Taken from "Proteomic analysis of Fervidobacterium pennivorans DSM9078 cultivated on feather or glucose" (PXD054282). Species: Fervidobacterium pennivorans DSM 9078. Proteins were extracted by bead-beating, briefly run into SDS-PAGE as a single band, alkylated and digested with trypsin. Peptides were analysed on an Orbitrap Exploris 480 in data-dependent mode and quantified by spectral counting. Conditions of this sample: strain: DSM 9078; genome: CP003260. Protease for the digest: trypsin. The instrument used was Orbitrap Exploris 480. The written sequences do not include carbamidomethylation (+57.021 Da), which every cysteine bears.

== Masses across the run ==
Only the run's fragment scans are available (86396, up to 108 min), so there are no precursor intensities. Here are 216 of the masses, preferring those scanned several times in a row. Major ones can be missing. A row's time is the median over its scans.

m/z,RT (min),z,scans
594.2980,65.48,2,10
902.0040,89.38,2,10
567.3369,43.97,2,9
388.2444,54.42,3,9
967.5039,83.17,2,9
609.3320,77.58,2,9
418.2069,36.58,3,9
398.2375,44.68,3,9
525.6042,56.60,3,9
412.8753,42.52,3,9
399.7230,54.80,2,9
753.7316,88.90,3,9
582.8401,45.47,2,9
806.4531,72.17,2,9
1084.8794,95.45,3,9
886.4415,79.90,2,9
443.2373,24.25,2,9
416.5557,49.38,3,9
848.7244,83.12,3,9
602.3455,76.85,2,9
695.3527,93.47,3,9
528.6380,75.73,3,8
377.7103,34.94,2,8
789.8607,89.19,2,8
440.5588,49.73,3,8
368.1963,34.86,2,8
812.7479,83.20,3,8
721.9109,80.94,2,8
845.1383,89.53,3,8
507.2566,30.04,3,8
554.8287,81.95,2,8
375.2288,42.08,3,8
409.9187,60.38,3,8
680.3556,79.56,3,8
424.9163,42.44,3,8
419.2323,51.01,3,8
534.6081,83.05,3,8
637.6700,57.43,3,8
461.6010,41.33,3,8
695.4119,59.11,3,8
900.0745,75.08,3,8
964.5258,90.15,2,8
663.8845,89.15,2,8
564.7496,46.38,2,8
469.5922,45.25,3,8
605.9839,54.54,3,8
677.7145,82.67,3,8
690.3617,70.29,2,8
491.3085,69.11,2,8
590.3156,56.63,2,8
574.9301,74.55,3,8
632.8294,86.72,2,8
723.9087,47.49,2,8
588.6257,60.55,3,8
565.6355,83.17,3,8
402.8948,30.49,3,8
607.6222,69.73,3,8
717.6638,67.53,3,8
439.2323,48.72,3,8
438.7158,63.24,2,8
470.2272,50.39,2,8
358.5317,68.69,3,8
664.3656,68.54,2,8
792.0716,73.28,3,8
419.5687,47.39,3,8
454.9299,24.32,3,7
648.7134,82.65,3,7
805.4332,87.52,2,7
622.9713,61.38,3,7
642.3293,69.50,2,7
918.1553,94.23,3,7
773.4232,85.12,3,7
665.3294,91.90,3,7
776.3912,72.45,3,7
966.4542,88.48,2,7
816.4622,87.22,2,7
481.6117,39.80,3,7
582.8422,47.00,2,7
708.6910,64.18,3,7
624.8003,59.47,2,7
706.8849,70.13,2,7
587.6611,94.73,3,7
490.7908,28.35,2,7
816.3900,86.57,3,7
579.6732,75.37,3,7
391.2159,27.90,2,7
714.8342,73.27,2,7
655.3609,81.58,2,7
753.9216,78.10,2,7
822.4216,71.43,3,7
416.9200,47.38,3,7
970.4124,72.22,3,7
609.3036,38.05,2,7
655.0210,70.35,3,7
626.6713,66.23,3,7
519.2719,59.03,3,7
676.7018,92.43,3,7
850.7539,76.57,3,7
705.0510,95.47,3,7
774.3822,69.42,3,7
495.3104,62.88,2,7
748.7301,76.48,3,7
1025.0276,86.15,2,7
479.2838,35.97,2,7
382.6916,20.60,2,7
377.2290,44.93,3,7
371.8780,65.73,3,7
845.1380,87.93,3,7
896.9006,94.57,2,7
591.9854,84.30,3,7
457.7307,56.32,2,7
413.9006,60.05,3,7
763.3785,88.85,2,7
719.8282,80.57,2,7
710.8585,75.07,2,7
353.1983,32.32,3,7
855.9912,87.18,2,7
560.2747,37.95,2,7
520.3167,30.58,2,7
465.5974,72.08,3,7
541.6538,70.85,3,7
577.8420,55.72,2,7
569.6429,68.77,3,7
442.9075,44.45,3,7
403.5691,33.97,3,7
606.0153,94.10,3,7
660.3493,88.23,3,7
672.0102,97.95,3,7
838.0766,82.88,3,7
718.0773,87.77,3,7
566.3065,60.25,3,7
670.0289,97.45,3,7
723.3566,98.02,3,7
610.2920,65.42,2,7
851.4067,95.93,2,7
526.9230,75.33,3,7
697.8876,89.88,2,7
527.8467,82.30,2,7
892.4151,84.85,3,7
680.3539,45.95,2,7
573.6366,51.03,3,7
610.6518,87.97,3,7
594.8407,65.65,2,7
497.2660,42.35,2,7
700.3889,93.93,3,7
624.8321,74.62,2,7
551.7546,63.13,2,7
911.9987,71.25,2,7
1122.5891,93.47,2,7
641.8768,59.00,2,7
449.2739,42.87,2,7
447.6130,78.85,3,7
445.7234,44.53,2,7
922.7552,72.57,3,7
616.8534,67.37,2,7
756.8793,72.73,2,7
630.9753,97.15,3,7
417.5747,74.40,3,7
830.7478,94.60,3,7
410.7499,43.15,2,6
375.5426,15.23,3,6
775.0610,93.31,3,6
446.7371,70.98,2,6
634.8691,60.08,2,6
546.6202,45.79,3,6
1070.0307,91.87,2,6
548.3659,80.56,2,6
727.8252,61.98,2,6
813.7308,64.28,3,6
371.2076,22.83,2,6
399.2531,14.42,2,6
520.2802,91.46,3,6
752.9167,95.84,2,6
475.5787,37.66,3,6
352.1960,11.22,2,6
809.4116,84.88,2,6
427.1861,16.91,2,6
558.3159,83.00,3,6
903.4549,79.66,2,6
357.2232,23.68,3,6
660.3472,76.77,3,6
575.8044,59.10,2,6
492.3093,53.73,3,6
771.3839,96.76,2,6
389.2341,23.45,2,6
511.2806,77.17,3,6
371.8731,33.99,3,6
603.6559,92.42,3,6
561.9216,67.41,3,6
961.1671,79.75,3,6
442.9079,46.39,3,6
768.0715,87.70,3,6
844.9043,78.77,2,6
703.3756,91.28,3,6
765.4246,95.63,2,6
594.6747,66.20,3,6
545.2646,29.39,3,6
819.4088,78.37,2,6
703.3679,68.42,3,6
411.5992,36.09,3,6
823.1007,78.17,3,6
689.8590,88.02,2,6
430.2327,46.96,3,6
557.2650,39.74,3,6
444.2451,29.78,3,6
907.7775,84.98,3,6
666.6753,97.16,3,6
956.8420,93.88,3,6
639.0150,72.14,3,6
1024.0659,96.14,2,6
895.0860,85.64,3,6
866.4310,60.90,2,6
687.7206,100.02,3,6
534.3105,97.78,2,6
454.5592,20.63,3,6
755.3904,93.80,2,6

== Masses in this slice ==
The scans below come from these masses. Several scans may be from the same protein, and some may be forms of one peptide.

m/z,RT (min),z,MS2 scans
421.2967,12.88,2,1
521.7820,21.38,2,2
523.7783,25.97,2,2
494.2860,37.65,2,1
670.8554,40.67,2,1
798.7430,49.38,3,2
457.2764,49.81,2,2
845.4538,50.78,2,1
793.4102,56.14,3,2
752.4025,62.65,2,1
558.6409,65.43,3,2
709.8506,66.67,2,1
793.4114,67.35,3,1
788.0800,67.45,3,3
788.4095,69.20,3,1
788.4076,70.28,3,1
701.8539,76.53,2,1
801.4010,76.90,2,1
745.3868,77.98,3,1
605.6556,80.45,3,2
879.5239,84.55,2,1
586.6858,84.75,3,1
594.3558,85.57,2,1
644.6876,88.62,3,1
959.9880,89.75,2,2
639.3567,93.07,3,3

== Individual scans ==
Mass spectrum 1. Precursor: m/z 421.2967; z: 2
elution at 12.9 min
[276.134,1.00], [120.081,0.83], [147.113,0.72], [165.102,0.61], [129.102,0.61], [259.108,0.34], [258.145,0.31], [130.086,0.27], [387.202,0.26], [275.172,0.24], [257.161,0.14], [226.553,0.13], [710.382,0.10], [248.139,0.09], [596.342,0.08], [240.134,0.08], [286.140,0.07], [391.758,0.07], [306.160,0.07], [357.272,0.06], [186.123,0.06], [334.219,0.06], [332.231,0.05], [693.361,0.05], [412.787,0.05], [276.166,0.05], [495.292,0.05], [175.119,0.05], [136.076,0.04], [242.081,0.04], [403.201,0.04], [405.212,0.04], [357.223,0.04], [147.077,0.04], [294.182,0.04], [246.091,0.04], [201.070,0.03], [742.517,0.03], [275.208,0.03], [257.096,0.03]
Possible sequences: not identified

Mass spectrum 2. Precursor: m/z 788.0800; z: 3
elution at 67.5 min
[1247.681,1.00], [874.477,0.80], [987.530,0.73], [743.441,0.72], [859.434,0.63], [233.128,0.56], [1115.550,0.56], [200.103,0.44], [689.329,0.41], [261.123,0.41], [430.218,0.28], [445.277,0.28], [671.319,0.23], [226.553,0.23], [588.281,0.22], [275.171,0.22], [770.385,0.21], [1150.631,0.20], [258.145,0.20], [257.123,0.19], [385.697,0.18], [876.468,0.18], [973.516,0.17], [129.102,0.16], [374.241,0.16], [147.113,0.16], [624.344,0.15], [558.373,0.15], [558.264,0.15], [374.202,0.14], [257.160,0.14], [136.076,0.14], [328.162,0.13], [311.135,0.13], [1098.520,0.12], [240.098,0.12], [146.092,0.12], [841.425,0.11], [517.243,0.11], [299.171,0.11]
Possible sequences: {"KGEMAATVAQQPYLMGQLAVQK": "99%"}
Marked peaks: y1 +K at 147.11, y2 +Q at 275.17, y3 +V at 374.24, y4 +A at 445.28, y7 +GQL at 743.44, y8 +M at 874.48, y10 +YL at 1150.63, y11 +P at 1247.68, y11(2+) at 624.34, b5 at 517.24, b6 +A at 588.28, b7 +T at 689.33, b9 +VA at 859.43, b9(2+) at 430.22, b11 +QQ at 1115.55, y1-H2O at 129.10, y2-H2O at 257.16, y2-NH3 at 258.15, b7-H2O at 671.32, b8-H2O at 770.39, b8-H2O(2+) at 385.70, b9-H2O at 841.43, b11-NH3 at 1098.52, internal AQ at 200.10, internal PY-CO at 233.13, internal QQ at 257.12, internal PY at 261.12, internal VAQ at 299.17, internal AQQ at 328.16, Y immonium at 136.08

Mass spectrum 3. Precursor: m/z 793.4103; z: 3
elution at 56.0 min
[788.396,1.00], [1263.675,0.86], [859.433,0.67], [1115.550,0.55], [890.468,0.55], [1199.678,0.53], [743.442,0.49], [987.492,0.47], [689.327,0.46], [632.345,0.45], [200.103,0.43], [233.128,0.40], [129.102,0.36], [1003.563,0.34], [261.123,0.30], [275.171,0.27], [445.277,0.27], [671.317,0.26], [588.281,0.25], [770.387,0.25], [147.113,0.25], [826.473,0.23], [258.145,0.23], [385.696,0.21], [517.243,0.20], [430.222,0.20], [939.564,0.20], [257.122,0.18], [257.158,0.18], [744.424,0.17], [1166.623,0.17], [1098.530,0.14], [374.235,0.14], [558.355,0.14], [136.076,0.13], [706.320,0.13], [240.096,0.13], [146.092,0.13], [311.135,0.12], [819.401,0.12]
Relative to scan 2, this peptide measures about 15.99 Da heavier. Recurring here: scan 2's b9, b9(2+), b11, y1, y2, y3, y4 and y7. Shifted by that mass, divided by the ion's charge: that scan's y8 to 890.47, y10 to 1166.62, y11 to 1263.68, y11(2+) to 632.35.
Possible sequences: {"KGEMAATVAQQPYLM(+15.99)GQLAVQK": "99%"}
Marked peaks: y1 +K at 147.11, y2 +Q at 275.17, y3 +V at 374.24, y4 +A at 445.28, y5 +L at 558.36, y7 +GQ at 743.44, y8 +M(+15.99) at 890.47, y9 +L at 1003.56, y10 +Y at 1166.62, y11 +P at 1263.68, y11(2+) at 632.35, b5 at 517.24, b6 +A at 588.28, b7 +T at 689.33, b8 +V at 788.40, b9 +A at 859.43, b9(2+) at 430.22, b10 +Q at 987.49, b11 +Q at 1115.55, y1-H2O at 129.10, y2-H2O at 257.16, y2-NH3 at 258.15, y8-CH4SO at 826.47, y9-CH4SO at 939.56, y11-CH4SO at 1199.68, b7-H2O at 671.32, b8-H2O at 770.39, b8-H2O(2+) at 385.70, b11-NH3 at 1098.53, internal AQ at 200.10, internal PY-CO at 233.13, internal QQ at 257.12, internal PY at 261.12, internal PYLM(+15.99)GQ at 706.32, Y immonium at 136.08

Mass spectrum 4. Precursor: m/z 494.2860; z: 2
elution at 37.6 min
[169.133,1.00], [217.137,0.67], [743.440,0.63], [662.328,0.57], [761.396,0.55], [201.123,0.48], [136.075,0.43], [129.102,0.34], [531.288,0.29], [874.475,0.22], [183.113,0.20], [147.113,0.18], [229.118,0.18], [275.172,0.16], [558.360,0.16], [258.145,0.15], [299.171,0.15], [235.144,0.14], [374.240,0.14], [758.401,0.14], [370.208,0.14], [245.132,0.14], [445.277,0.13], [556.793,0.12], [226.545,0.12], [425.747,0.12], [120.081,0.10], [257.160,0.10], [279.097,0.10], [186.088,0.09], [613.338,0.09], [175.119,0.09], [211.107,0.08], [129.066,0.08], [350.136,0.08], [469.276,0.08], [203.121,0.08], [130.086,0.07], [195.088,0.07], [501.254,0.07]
Compared with scan 2, this peptide measures about 1374.66 Da lighter. Recurring here: scan 2's y1, y2, y3, y4, y7 and y8.
Possible sequences: {"LMGQLAVQK": "99%"}
Marked peaks: y1 +K at 147.11, y2 +Q at 275.17, y3 +V at 374.24, y4 +A at 445.28, y5 +L at 558.36, y7 +GQ at 743.44, y8 +M at 874.48, b2 +LM at 245.13, y1-H2O at 129.10, y1-NH3 at 130.09, y2-H2O at 257.16, y2-NH3 at 258.15, a2 at 217.14, internal GQL at 299.17, internal GQLA at 370.21

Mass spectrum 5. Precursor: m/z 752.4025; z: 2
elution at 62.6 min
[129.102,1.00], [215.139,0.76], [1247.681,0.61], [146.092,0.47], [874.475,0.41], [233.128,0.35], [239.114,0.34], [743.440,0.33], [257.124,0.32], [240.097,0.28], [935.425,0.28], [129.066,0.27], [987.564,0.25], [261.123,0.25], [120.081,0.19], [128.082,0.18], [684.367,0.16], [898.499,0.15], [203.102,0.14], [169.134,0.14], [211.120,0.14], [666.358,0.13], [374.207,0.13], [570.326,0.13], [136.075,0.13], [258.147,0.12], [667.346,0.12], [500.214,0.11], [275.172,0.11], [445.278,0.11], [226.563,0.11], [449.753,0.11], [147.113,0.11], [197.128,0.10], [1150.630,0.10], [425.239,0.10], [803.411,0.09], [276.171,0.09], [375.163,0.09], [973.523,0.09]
Against scan 4, the neutral mass is about 516.23 Da heavier. Recurring here: that scan's y1, y2, y4, y7 and y8.
Possible sequences: {"QQPYLMGQLAVQK": "99%"}
Marked peaks: y1 +K at 147.11, y2 +Q at 275.17, y4 +AV at 445.28, y7 +GQL at 743.44, y8 +M at 874.48, y9 +L at 987.56, y10 +Y at 1150.63, y11 +P at 1247.68, b2 +QQ at 257.12, y1-H2O at 129.10, y2-NH3 at 258.15, b2-H2O at 239.11, b2-NH3 at 240.10, b4-NH3 at 500.21, internal PYL at 374.21, Y immonium at 136.08

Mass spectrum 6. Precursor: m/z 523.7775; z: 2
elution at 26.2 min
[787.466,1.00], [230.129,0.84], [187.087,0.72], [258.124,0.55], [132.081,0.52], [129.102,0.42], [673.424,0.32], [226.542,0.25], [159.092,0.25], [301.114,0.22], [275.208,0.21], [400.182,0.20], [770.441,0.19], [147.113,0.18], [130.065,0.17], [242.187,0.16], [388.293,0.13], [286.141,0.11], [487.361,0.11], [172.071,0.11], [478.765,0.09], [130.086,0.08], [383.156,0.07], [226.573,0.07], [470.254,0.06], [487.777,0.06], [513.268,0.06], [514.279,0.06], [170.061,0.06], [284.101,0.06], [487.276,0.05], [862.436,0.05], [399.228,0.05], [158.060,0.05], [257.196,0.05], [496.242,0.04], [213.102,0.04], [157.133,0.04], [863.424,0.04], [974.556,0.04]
Possible sequences: no confident match

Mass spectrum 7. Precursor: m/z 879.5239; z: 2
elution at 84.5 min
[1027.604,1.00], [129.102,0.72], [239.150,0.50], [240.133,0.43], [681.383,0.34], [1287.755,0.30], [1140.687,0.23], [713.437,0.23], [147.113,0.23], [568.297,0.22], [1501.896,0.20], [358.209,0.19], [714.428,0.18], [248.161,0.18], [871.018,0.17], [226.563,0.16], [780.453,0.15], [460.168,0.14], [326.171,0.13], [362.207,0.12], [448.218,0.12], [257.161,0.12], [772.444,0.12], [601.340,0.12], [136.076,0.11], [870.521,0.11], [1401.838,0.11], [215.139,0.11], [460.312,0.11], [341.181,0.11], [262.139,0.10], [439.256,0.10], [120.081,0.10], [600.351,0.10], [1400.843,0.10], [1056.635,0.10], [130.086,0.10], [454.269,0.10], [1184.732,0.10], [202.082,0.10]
Possible sequences: {"QKTIFIPVELELVTK": "99%"}
Marked peaks: y1 +K at 147.11, y2 +T at 248.16, y4 +LV at 460.31, y9 at 1027.60, y10 +I at 1140.69, y11 +F at 1287.76, y12 +I at 1400.84, y13 +T at 1501.90, b2 +QK at 257.16, b3 +T at 358.21, y1-H2O at 129.10, y1-NH3 at 130.09, b2-H2O at 239.15, b2-NH3 at 240.13, b3-NH3 at 341.18, b4-NH3 at 454.27, b5-H2O at 600.35, b5-NH3 at 601.34, b6-H2O at 713.44, p-H2O(2+) at 870.52, p-NH3(2+) at 871.02, internal TI at 215.14, internal PVE at 326.17, internal TIF at 362.21, internal IPVE at 439.26, internal PVELE at 568.30, internal PVELEL at 681.38, F immonium at 120.08, y12 13C at 1401.84

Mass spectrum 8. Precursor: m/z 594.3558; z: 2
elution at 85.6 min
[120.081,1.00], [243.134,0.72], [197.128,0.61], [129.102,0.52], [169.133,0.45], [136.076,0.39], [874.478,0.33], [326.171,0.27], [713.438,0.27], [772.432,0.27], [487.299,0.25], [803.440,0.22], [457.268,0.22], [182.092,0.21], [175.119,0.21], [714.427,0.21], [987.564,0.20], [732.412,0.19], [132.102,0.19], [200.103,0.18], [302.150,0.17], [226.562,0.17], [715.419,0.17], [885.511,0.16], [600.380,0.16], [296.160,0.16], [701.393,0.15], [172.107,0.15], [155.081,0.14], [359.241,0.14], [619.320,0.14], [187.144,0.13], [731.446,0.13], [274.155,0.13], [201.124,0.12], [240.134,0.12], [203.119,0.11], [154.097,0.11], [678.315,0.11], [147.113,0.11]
Possible sequences: {"QKTIFIPVEL": "50%"}
Marked peaks: y1 +L at 132.10, y4 +PVE at 457.27, b6 at 731.45, y2-H2O at 243.13, b2-NH3 at 240.13, b6-H2O at 713.44, b6-NH3 at 714.43, internal PVE at 326.17, F immonium at 120.08

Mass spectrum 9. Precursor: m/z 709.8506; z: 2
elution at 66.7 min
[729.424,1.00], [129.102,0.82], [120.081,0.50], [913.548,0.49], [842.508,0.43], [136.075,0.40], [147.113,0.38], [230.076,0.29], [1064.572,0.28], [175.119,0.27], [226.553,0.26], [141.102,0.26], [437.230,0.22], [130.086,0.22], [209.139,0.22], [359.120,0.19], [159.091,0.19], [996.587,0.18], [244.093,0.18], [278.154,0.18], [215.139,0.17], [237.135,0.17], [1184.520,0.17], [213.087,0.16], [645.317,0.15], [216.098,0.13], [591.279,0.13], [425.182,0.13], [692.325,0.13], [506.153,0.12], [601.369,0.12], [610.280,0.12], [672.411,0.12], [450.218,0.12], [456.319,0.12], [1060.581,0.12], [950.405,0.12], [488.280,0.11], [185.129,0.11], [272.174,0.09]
Possible sequences: {"NDEM(+15.99)ALGAIEAIR": "99%"}
Marked peaks: y1 +R at 175.12, y4 +EAI at 488.28, y5 +I at 601.37, y6 +A at 672.41, y7 +G at 729.42, y8 +L at 842.51, y9 +A at 913.55, y10 +M(+15.99) at 1060.58, b2 +ND at 230.08, b3 +E at 359.12, b4 +M(+15.99) at 506.15, y10-CH4SO at 996.59

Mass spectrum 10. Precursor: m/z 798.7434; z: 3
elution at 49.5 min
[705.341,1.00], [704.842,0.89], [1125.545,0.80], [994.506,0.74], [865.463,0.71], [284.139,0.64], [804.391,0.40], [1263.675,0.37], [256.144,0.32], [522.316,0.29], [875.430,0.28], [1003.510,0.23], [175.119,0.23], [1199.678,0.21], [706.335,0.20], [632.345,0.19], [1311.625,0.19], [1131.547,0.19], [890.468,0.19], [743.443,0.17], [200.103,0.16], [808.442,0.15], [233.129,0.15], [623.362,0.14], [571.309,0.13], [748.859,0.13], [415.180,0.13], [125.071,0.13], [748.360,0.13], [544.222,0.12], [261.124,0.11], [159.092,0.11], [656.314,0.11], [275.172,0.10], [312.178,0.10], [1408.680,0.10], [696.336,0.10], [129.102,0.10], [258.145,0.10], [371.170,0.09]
Compared with scan 3, the neutral mass is about 16.00 Da heavier. Recurring here: scan 3's y2, y7, y8, y11 and y11(2+). Moved by the same mass: scan 3's b8 to 804.39, b9 to 875.43, b11 to 1131.55.
Possible sequences: {"KGEM(+15.99)AATVAQQPYLM(+15.99)GQLAVQK": "90%"}
Marked peaks: y2 +QK at 275.17, y7 at 743.44, y8 +M(+15.99) at 890.47, y11 +PYL at 1263.68, y11(2+) at 632.35, b8 at 804.39, b9 +A at 875.43, b11 +QQ at 1131.55, b13(2+) +PY at 696.34, y1-H2O at 129.10, y2-NH3 at 258.15, y11-CH4SO at 1199.68

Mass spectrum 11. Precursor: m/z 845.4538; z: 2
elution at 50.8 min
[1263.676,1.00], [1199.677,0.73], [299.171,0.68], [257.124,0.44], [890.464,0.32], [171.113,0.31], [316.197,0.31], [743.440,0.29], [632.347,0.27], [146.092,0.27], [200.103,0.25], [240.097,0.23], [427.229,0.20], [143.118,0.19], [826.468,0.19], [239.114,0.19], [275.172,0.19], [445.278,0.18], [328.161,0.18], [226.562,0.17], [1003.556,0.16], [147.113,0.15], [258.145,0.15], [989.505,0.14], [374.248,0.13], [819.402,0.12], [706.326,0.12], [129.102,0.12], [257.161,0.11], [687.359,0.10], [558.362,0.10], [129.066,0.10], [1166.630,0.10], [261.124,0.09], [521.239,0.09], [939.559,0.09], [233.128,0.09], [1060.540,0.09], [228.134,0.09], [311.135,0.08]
Against scan 3, the neutral mass is about 688.32 Da lighter. Shared peaks include that scan's y4, y5, y7, y8, y9, y10, y11 and y11(2+). Moved by the same mass: that scan's b9 to 171.11 (b2 here), b10 to 299.17 (b3 here), b11 to 427.23 (b4 here).
Possible sequences: {"VAQQPYLM(+15.99)GQLAVQK": "99%"}
Marked peaks: y1 +K at 147.11, y2 +Q at 275.17, y4 +AV at 445.28, y5 +L at 558.36, y7 +GQ at 743.44, y8 +M(+15.99) at 890.46, y9 +L at 1003.56, y10 +Y at 1166.63, y11 +P at 1263.68, y11(2+) at 632.35, b2 +VA at 171.11, b3 +Q at 299.17, b4 +Q at 427.23, y1-H2O at 129.10, y2-H2O at 257.16, y2-NH3 at 258.15, y9-CH4SO at 939.56, y11-CH4SO at 1199.68, a2 at 143.12, internal AQ at 200.10, internal VQ at 228.13, internal PY-CO at 233.13, internal QQ at 257.12, internal PY at 261.12, internal AQQ at 328.16, internal PYLM(+15.99) at 521.24, internal PYLM(+15.99)GQ at 706.33

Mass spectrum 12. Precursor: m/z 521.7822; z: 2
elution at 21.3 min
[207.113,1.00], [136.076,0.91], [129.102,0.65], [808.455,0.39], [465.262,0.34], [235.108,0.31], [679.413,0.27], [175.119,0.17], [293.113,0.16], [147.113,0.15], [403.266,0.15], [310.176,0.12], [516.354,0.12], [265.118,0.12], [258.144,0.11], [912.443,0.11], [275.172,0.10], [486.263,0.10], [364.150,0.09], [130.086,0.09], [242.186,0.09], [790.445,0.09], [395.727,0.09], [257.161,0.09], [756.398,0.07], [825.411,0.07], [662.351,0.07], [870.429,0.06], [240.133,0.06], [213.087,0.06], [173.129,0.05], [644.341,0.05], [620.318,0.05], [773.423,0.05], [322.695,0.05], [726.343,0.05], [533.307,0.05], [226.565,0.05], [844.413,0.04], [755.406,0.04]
Possible sequences: {"AYEYLKQK": "99%"}
Marked peaks: y1 +K at 147.11, y2 +Q at 275.17, y3 +K at 403.27, y4 +L at 516.35, y5 +Y at 679.41, y6 +E at 808.46, y7(2+) +Y at 486.26, b2 +AY at 235.11, b3 +E at 364.15, y1-H2O at 129.10, y1-NH3 at 130.09, y2-H2O at 257.16, y2-NH3 at 258.14, y6-H2O at 790.45, y6-H2O(2+) at 395.73, a2 at 207.11, internal LK at 242.19, internal YE-CO at 265.12, internal YE at 293.11, internal YLKQ at 533.31, Y immonium at 136.08

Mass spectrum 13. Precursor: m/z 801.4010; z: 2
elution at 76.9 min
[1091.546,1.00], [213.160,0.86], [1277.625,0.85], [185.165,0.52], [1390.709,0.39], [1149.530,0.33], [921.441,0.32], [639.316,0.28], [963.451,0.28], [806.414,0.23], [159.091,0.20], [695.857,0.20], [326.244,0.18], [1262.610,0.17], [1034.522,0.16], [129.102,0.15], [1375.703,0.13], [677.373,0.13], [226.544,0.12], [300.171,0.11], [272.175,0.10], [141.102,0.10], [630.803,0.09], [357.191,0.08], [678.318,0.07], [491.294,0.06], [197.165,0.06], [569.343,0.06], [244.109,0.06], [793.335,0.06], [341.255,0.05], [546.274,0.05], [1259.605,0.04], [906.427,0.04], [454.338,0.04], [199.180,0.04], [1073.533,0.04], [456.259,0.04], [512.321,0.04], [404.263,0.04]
Possible sequences: {"AQNDEMALGAIEAIR": "35%"}
Marked peaks: -

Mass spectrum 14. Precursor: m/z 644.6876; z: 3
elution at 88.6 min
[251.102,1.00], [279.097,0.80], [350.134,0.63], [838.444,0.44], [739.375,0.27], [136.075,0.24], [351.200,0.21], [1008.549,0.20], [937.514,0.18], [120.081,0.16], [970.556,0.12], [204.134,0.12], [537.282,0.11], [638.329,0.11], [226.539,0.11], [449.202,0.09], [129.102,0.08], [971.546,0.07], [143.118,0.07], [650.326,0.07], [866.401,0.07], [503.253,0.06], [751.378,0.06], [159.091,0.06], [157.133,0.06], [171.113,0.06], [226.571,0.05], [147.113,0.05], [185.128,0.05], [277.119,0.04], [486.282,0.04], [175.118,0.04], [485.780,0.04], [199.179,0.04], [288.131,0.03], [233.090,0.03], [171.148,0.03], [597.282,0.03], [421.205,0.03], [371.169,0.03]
Possible sequences: {"IM(+15.99)VVGFDAIPDALEAVKK": "60%"}
Marked peaks: y1 +K at 147.11, y9 at 970.56, y9(2+) at 485.78, y1-H2O at 129.10, F immonium at 120.08, y9(2+) 13C at 486.28
Further peaks fit a co-eluting peptide: DYAVVTTWFGK (2+, m/z 643.82): y2 at 204.13, b2 at 279.10, b3 at 350.13, y3 at 351.20, b4 at 449.20, y4 at 537.28, y5 at 638.33, y6 at 739.38, y7 at 838.44, y8 at 937.51, y9 at 1008.55

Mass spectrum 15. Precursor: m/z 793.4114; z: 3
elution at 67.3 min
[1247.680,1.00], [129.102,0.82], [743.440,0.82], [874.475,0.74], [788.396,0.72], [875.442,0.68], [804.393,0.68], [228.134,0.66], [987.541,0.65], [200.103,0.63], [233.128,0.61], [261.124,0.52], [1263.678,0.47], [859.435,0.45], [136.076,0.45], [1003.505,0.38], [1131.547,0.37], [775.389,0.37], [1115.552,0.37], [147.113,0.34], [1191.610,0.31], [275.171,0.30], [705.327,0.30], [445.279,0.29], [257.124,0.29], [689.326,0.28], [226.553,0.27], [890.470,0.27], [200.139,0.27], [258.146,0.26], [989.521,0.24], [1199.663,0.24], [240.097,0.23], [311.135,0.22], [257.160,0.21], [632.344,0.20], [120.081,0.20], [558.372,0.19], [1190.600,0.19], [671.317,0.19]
The same precursor as scan 3, but 11 min later. Recurring here: scan 3's b11, y1, y2, y4, y7, y8, y11 and y11(2+).
Possible sequences: {"KGEMAATVAQQPYLM(+15.99)GQLAVQK": "85%", "KGEM(+15.99)AATVAQQPYLMGQLAVQK": "5%"}
Localization is not certain.
Marked peaks (first sequence): y1 +K at 147.11, y2 +Q at 275.17, y4 +AV at 445.28, y7 +GQL at 743.44, y8 +M(+15.99) at 890.47, y11 +PYL at 1263.68, y11(2+) at 632.34, b7 at 689.33, b8 +V at 788.40, b9 +A at 859.44, b11 +QQ at 1115.55, y1-H2O at 129.10, y2-H2O at 257.16, y2-NH3 at 258.15, b7-H2O at 671.32, Y immonium at 136.08

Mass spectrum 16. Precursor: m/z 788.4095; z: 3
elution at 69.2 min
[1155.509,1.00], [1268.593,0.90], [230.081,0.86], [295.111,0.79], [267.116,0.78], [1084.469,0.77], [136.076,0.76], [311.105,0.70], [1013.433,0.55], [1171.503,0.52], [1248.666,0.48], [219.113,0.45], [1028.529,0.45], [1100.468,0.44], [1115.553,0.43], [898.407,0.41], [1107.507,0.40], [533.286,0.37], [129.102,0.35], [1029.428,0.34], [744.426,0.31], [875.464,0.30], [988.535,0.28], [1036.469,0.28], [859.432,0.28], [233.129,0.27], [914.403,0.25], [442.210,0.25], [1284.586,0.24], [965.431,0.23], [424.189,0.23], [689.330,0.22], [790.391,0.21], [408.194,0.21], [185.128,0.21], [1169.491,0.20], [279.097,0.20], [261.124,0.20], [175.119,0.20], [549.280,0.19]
Compared with scan 2, the neutral mass is about 0.99 Da heavier. Shared peaks include that scan's b7, b9 and b11. Moved by the same mass: scan 2's y7 to 744.43, y8 to 875.46, y11 to 1248.67.
Possible sequences: {"KGEMAATVAQQPYLMGQLAVQ(+0.98)K": "65%", "KGEMAATVAQQPYLMGQ(+0.98)LAVQK": "20%"}
Localization is not certain.
Marked peaks (first sequence): y7 at 744.43, y8 +M at 875.46, y11 +PYL at 1248.67, b7 at 689.33, b9 +VA at 859.43, b11 +QQ at 1115.55, y1-H2O at 129.10, b11-H2O(2+) at 549.28, Y immonium at 136.08

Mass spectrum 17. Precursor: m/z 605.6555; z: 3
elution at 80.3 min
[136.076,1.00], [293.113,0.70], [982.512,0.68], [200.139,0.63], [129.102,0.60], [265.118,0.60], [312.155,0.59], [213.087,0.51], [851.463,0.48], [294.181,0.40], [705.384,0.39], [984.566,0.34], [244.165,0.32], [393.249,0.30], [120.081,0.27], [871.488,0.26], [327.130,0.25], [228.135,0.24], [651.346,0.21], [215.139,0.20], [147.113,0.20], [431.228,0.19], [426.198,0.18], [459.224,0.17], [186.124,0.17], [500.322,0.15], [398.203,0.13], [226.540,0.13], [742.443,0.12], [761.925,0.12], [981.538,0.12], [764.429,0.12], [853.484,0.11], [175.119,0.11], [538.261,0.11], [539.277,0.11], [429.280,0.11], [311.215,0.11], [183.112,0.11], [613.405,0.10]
Possible sequences: {"YEIPDNVLEELAGKPK": "99%"}
Marked peaks: y1 +K at 147.11, y2 +P at 244.17, y4 +GK at 429.28, y5 +A at 500.32, y6 +L at 613.41, y7 +E at 742.44, y8 +E at 871.49, y9 +L at 984.57, y13(2+) at 705.38, y14(2+) +I at 761.93, b2 +YE at 293.11, y1-H2O at 129.10, y8-H2O at 853.48, a2 at 265.12, internal PDN at 327.13, internal PDNV at 426.20, Y immonium at 136.08
Further peaks fit a co-eluting peptide: NLMSIIYAER (2+, m/z 605.32): y1 at 175.12, b2 at 228.14, y4 at 538.26, y5 at 651.35, y6 at 764.43, y7 at 851.46

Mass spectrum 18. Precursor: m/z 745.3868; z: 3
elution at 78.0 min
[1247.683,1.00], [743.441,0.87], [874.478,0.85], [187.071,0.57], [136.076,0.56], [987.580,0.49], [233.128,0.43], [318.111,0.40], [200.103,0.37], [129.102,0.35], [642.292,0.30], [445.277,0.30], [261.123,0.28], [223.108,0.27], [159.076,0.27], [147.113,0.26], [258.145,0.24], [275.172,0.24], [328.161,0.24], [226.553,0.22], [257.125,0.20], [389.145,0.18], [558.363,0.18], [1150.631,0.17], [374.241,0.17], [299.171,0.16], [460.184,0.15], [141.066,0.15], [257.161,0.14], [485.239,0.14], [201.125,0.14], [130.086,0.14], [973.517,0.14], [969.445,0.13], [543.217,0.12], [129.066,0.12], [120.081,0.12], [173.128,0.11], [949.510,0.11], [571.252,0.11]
Relative to scan 2, this peptide measures about 128.08 Da lighter. Recurring here: scan 2's y1, y2, y3, y4, y7, y8, y10 and y11.
Possible sequences: {"GEMAATVAQQPYLMGQLAVQK": "90%"}
Marked peaks: y1 +K at 147.11, y2 +Q at 275.17, y3 +V at 374.24, y4 +A at 445.28, y5 +L at 558.36, y7 +GQ at 743.44, y8 +M at 874.48, y10 +YL at 1150.63, y11 +P at 1247.68, b2 +GE at 187.07, b3 +M at 318.11, b4 +A at 389.15, b5 +A at 460.18, y1-H2O at 129.10, y1-NH3 at 130.09, y2-H2O at 257.16, y2-NH3 at 258.15, b6-H2O at 543.22, b7-H2O at 642.29, b10-H2O at 969.45, a2 at 159.08, internal TV-CO at 173.13, internal AQ at 200.10, internal TV at 201.13, internal PY-CO at 233.13, internal QQ at 257.13, internal PY at 261.12, internal VAQ at 299.17, internal AQQ at 328.16, Y immonium at 136.08

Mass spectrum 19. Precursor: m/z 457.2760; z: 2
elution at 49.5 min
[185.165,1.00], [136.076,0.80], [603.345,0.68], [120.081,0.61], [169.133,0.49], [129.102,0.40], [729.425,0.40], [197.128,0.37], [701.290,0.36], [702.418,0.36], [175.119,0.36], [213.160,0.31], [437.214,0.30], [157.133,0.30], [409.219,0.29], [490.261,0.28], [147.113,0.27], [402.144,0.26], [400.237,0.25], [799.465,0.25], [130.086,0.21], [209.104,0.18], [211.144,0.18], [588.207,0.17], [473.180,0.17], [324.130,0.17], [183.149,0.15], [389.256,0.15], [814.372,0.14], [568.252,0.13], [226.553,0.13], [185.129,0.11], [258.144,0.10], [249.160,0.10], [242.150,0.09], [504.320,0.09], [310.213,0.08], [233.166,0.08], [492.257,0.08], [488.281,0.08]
Compared with scan 9, the neutral mass is about 505.15 Da lighter. Recurring here: scan 9's y1, y4 and y7.
Possible sequences: {"ALGAIEAIR": "60%"}
Marked peaks: y1 +R at 175.12, y4 +EAI at 488.28, y7 +GAI at 729.43, b2 +AL at 185.13, b3 +G at 242.15, a2 at 157.13

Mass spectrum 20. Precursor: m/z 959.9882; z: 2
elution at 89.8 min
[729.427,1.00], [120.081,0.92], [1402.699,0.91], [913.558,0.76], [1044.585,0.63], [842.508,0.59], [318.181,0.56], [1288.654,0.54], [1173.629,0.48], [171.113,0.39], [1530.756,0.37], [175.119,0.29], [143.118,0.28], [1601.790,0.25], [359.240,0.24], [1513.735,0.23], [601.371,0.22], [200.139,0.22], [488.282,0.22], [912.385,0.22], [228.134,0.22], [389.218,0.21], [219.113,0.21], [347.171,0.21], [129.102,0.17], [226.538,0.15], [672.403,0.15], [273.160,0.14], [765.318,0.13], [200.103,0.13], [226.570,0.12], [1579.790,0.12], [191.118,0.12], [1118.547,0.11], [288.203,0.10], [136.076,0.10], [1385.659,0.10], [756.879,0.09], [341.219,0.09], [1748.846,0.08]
Relative to scan 9, the neutral mass is about 500.28 Da heavier. The peaks in common include scan 9's y1, y4, y5, y6, y7 and y8.
Possible sequences: {"AVFAQNDEMALGAIEAIR": "99%"}
Marked peaks: y1 +R at 175.12, y2 +I at 288.20, y3 +A at 359.24, y4 +E at 488.28, y5 +I at 601.37, y6 +A at 672.40, y7 +G at 729.43, y8 +L at 842.51, y10 +MA at 1044.59, y11 +E at 1173.63, y12 +D at 1288.65, y13 +N at 1402.70, y14 +Q at 1530.76, y15 +A at 1601.79, b2 +AV at 171.11, b3 +F at 318.18, b4 +A at 389.22, y14-NH3 at 1513.74, y14-H2O(2+) at 756.88, a2 at 143.12, internal FA-CO at 191.12, internal AQ at 200.10, internal FA at 219.11, internal FAQ at 347.17, F immonium at 120.08

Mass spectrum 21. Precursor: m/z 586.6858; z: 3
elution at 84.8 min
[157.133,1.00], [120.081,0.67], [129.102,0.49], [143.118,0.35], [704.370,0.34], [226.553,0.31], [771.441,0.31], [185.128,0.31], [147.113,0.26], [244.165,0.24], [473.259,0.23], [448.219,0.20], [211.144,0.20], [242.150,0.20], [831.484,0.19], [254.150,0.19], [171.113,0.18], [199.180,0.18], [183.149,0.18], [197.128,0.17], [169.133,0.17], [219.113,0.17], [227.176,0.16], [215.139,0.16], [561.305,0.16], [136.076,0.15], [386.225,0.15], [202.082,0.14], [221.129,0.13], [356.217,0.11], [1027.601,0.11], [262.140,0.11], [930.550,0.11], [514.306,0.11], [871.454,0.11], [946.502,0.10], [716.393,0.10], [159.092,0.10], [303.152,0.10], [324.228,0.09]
Possible sequences: {"QKTIFIPVELELVTK": "90%"}
Marked peaks: y1 +K at 147.11, y7 at 831.48, y8 +V at 930.55, y9 +P at 1027.60, y9(2+) at 514.31, y1-H2O at 129.10, b2-H2O(2+) at 120.08
Further peaks fit a co-eluting peptide: SNEEIKVALPLIWDK (3+, m/z 585.66): b2 at 202.08, y2 at 262.14, y3 at 448.22, y4 at 561.31, y6 at 771.44, b8 at 871.45

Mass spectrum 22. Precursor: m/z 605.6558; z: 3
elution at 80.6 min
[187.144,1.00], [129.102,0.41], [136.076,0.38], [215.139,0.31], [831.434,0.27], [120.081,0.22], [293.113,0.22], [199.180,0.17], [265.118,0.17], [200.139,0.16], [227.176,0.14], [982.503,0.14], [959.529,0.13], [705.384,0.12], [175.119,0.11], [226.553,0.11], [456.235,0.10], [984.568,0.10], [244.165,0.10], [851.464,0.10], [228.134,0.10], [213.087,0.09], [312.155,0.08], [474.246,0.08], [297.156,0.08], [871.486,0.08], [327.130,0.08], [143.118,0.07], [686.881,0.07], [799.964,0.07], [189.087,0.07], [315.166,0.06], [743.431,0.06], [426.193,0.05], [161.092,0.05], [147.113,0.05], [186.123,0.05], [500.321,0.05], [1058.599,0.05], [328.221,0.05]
The same precursor as scan 17 and at about the same time. Recurring here: that scan's b2, y1, y2, y5, y8, y9 and y13(2+).
Possible sequences: {"YEIPDNVLEELAGKPK": "90%"}
Marked peaks: y1 +K at 147.11, y2 +P at 244.17, y5 +AGK at 500.32, y8 +EEL at 871.49, y9 +L at 984.57, y13(2+) at 705.38, b2 +YE at 293.11, y1-H2O at 129.10, a2 at 265.12, internal PDN at 327.13, Y immonium at 136.08

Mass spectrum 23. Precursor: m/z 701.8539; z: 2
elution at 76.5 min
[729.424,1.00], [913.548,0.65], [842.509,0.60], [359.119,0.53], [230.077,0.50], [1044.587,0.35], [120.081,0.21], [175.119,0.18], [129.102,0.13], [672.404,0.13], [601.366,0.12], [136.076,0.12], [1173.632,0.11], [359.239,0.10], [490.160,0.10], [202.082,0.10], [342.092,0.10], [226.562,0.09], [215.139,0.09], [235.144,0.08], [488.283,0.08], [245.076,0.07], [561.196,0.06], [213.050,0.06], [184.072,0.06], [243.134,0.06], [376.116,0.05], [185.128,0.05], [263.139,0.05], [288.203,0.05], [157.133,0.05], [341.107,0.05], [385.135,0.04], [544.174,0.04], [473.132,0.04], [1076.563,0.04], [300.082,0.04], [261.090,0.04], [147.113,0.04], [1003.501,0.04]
Against scan 9, this peptide measures about 15.99 Da lighter. Shared peaks include that scan's b3, y1, y4, y5, y6, y7, y8 and y9. Moved by the same mass: that scan's b4 to 490.16, y10 to 1044.59.
Possible sequences: {"NDEMALGAIEAIR": "99%"}
Marked peaks: y1 +R at 175.12, y2 +I at 288.20, y3 +A at 359.24, y4 +E at 488.28, y5 +I at 601.37, y6 +A at 672.40, y7 +G at 729.42, y8 +L at 842.51, y9 +A at 913.55, y10 +M at 1044.59, y11 +E at 1173.63, b2 +ND at 230.08, b3 +E at 359.12, b4 +M at 490.16, b5 +A at 561.20, b2-NH3 at 213.05, b3-H2O at 341.11, b3-NH3 at 342.09, b4-NH3 at 473.13, b5-NH3 at 544.17, a2 at 202.08, internal AL-CO at 157.13, internal AL at 185.13, internal IE-CO at 215.14, internal IE at 243.13, internal DE at 245.08, internal EM at 261.09, internal DEM at 376.12

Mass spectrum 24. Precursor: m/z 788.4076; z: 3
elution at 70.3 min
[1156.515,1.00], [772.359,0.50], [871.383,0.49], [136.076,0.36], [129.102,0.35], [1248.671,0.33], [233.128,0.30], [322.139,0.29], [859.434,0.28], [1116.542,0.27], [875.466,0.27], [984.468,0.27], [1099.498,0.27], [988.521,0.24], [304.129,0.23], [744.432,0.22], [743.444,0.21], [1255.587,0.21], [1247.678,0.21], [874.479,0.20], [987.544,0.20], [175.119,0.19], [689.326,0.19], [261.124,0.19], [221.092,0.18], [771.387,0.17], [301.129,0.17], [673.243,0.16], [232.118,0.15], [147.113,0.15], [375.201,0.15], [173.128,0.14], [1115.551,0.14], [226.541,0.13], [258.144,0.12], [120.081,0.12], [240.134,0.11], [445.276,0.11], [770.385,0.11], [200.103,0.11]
Possible sequences: {"KGEMAATVAQQ(+0.98)PYLMGQLAVQK": "35%", "KGEMAATVAQ(+0.98)QPYLMGQLAVQK": "30%", "KGEMAATVAQQPYLMGQ(+0.98)LAVQK": "15%"}
Localization is not certain.
Marked peaks (first sequence): y1 +K at 147.11, y4 +AVQ at 445.28, y7 +GQL at 743.44, y8 +M at 874.48, y11 +PYL at 1247.68, b7 at 689.33, b9 +VA at 859.43, b11 +QQ(+0.98) at 1116.54, y1-H2O at 129.10, y2-NH3 at 258.14, b8-H2O at 770.39, b11-NH3 at 1099.50, Y immonium at 136.08

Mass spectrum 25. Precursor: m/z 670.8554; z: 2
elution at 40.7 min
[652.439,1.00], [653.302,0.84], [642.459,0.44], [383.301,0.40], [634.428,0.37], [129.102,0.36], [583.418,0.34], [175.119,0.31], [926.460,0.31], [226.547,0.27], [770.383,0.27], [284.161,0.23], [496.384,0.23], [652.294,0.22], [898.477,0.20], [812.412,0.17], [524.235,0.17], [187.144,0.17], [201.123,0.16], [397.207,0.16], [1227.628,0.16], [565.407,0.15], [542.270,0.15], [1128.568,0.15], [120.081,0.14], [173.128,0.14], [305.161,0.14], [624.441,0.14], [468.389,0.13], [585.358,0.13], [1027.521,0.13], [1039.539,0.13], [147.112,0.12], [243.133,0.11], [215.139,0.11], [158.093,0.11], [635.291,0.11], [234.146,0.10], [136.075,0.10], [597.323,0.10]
Possible sequences: {"ISTLNSQSIYSK": "99%"}
Marked peaks: y1 +K at 147.11, y2 +S at 234.15, y3 +Y at 397.21, y5 +SI at 597.32, y7 +SQ at 812.41, y8 +N at 926.46, y9 +L at 1039.54, y11 +ST at 1227.63, b2 +IS at 201.12, y1-H2O at 129.10, b3-H2O at 284.16, a2 at 173.13, Y immonium at 136.08

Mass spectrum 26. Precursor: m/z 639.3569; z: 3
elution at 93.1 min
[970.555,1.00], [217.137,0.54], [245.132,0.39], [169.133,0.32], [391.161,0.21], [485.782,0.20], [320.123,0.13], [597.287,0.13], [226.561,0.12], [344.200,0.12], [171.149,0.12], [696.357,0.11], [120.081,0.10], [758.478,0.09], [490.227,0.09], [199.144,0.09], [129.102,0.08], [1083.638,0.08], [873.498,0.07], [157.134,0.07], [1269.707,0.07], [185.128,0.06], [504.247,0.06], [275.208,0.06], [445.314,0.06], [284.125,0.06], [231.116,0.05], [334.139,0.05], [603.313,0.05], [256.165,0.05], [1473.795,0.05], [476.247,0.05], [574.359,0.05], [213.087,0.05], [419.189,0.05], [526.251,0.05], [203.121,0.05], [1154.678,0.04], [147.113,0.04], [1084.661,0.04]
Possible sequences: {"IMVVGFDAIPDALEAVKK": "99%"}
Marked peaks: y1 +K at 147.11, y2 +K at 275.21, y4 +AV at 445.31, y5 +E at 574.36, y7 +AL at 758.48, y8 +D at 873.50, y9 +P at 970.56, y9(2+) at 485.78, y10 +I at 1083.64, y11 +A at 1154.68, y12 +D at 1269.71, y14 +GF at 1473.80, b2 +IM at 245.13, b3 +V at 344.20, y1-H2O at 129.10, a2 at 217.14, internal AI-CO at 157.13, internal VV-CO at 171.15, internal AI at 185.13, internal VV at 199.14, internal MV-CO at 203.12, internal PD at 213.09, internal MV at 231.12, internal VVG at 256.17, internal PDA at 284.13, internal GFD at 320.12, internal FDA at 334.14, internal GFDA at 391.16, internal PDALE at 526.25, internal PDALEA at 597.29, F immonium at 120.08

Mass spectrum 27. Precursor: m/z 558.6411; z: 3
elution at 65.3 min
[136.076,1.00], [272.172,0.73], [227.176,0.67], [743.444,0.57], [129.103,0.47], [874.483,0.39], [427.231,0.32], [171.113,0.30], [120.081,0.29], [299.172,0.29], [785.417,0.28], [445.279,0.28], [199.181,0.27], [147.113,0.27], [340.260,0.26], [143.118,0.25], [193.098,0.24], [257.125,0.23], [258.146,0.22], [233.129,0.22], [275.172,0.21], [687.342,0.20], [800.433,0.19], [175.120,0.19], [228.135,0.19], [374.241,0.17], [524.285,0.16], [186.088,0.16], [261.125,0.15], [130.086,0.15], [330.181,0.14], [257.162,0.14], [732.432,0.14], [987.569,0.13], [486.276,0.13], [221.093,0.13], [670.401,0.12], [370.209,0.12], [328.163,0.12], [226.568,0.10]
Relative to scan 11, this peptide measures about 15.99 Da lighter. Shared peaks include scan 11's b2, b3, b4, y1, y2, y4 and y7. Moved by the same mass: scan 11's y8 to 874.48, y9 to 987.57.
Possible sequences: {"VAQQPYLMGQLAVQK": "99%"}
Marked peaks: y1 +K at 147.11, y2 +Q at 275.17, y3 +V at 374.24, y4 +A at 445.28, y7 +GQL at 743.44, y8 +M at 874.48, y9 +L at 987.57, b2 +VA at 171.11, b3 +Q at 299.17, b4 +Q at 427.23, b5 +P at 524.29, b6 +Y at 687.34, b7 +L at 800.43, y1-H2O at 129.10, y1-NH3 at 130.09, y2-H2O at 257.16, y2-NH3 at 258.15, a2 at 143.12, internal GQ at 186.09, internal VQ at 228.14, internal PY-CO at 233.13, internal QQ at 257.13, internal PY at 261.13, internal AQQ at 328.16, internal GQLA at 370.21, Y immonium at 136.08

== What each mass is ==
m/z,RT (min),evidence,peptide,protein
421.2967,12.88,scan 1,unknown,-
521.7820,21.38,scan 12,AYEYLKQK,"Monosaccharide ABC transporter substrate-binding protein, CUT2 family (H9U9W4)"
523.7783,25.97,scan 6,unknown,-
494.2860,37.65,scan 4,LMGQLAVQK,"Monosaccharide ABC transporter substrate-binding protein, CUT2 family (H9U9W4)"
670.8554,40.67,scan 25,ISTLNSQSIYSK,Uncharacterized protein (H9UEC6)
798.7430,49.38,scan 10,KGEM(+15.99)AATVAQQPYLM(+15.99)GQLAVQK,"Monosaccharide ABC transporter substrate-binding protein, CUT2 family (H9U9W4)"
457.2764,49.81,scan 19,ALGAIEAIR (uncertain),"Monosaccharide ABC transporter substrate-binding protein, CUT2 family (H9U9W4), if the peptide is right"
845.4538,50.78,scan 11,VAQQPYLM(+15.99)GQLAVQK,"Monosaccharide ABC transporter substrate-binding protein, CUT2 family (H9U9W4)"
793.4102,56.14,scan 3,KGEMAATVAQQPYLM(+15.99)GQLAVQK,"Monosaccharide ABC transporter substrate-binding protein, CUT2 family (H9U9W4)"
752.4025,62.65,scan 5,QQPYLMGQLAVQK,"Monosaccharide ABC transporter substrate-binding protein, CUT2 family (H9U9W4)"
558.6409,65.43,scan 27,VAQQPYLMGQLAVQK,"Monosaccharide ABC transporter substrate-binding protein, CUT2 family (H9U9W4)"
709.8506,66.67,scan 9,NDEM(+15.99)ALGAIEAIR,"Monosaccharide ABC transporter substrate-binding protein, CUT2 family (H9U9W4)"
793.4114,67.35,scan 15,KGEMAATVAQQPYLM(+15.99)GQLAVQK (site uncertain),"Monosaccharide ABC transporter substrate-binding protein, CUT2 family (H9U9W4)"
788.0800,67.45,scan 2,KGEMAATVAQQPYLMGQLAVQK,"Monosaccharide ABC transporter substrate-binding protein, CUT2 family (H9U9W4)"
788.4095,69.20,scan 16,KGEMAATVAQQPYLMGQLAVQ(+0.98)K (site uncertain),"Monosaccharide ABC transporter substrate-binding protein, CUT2 family (H9U9W4)"
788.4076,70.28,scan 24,KGEMAATVAQQ(+0.98)PYLMGQLAVQK (site uncertain),"Monosaccharide ABC transporter substrate-binding protein, CUT2 family (H9U9W4)"
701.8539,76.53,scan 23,NDEMALGAIEAIR,"Monosaccharide ABC transporter substrate-binding protein, CUT2 family (H9U9W4)"
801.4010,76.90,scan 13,AQNDEMALGAIEAIR (only a guess),"Monosaccharide ABC transporter substrate-binding protein, CUT2 family (H9U9W4), if the peptide is right"
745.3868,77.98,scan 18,GEMAATVAQQPYLMGQLAVQK,"Monosaccharide ABC transporter substrate-binding protein, CUT2 family (H9U9W4)"
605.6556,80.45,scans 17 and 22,YEIPDNVLEELAGKPK,Uncharacterized protein (H9UEC6)
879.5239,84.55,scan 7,QKTIFIPVELELVTK,"Monosaccharide ABC transporter substrate-binding protein, CUT2 family (H9U9W4)"
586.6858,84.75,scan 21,QKTIFIPVELELVTK,"Monosaccharide ABC transporter substrate-binding protein, CUT2 family (H9U9W4)"
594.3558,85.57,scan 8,QKTIFIPVEL (uncertain),"Monosaccharide ABC transporter substrate-binding protein, CUT2 family (H9U9W4), if the peptide is right"
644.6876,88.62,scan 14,IM(+15.99)VVGFDAIPDALEAVKK (uncertain),"Monosaccharide ABC transporter substrate-binding protein, CUT2 family (H9U9W4), if the peptide is right"
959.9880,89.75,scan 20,AVFAQNDEMALGAIEAIR,"Monosaccharide ABC transporter substrate-binding protein, CUT2 family (H9U9W4)"
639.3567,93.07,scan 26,IMVVGFDAIPDALEAVKK,"Monosaccharide ABC transporter substrate-binding protein, CUT2 family (H9U9W4)"

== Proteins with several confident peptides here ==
- Scans 2, 3, 4, 5, 7, 9, 10, 11, 12, 15, 16, 18, 20, 21, 23, 24, 26 and 27: 10 peptides of Monosaccharide ABC transporter substrate-binding protein, CUT2 family (Ferpe_0154, H9U9W4). These scans cover residues 204-221 and 229-288 of its 290 residues. Scans 8, 13, 14 and 19 may belong here too.
- Scans 17, 22 and 25: 2 peptides of Uncharacterized protein (Ferpe_1818, H9UEC6). These scans cover residues 153-164 and 194-209 of its 227 residues.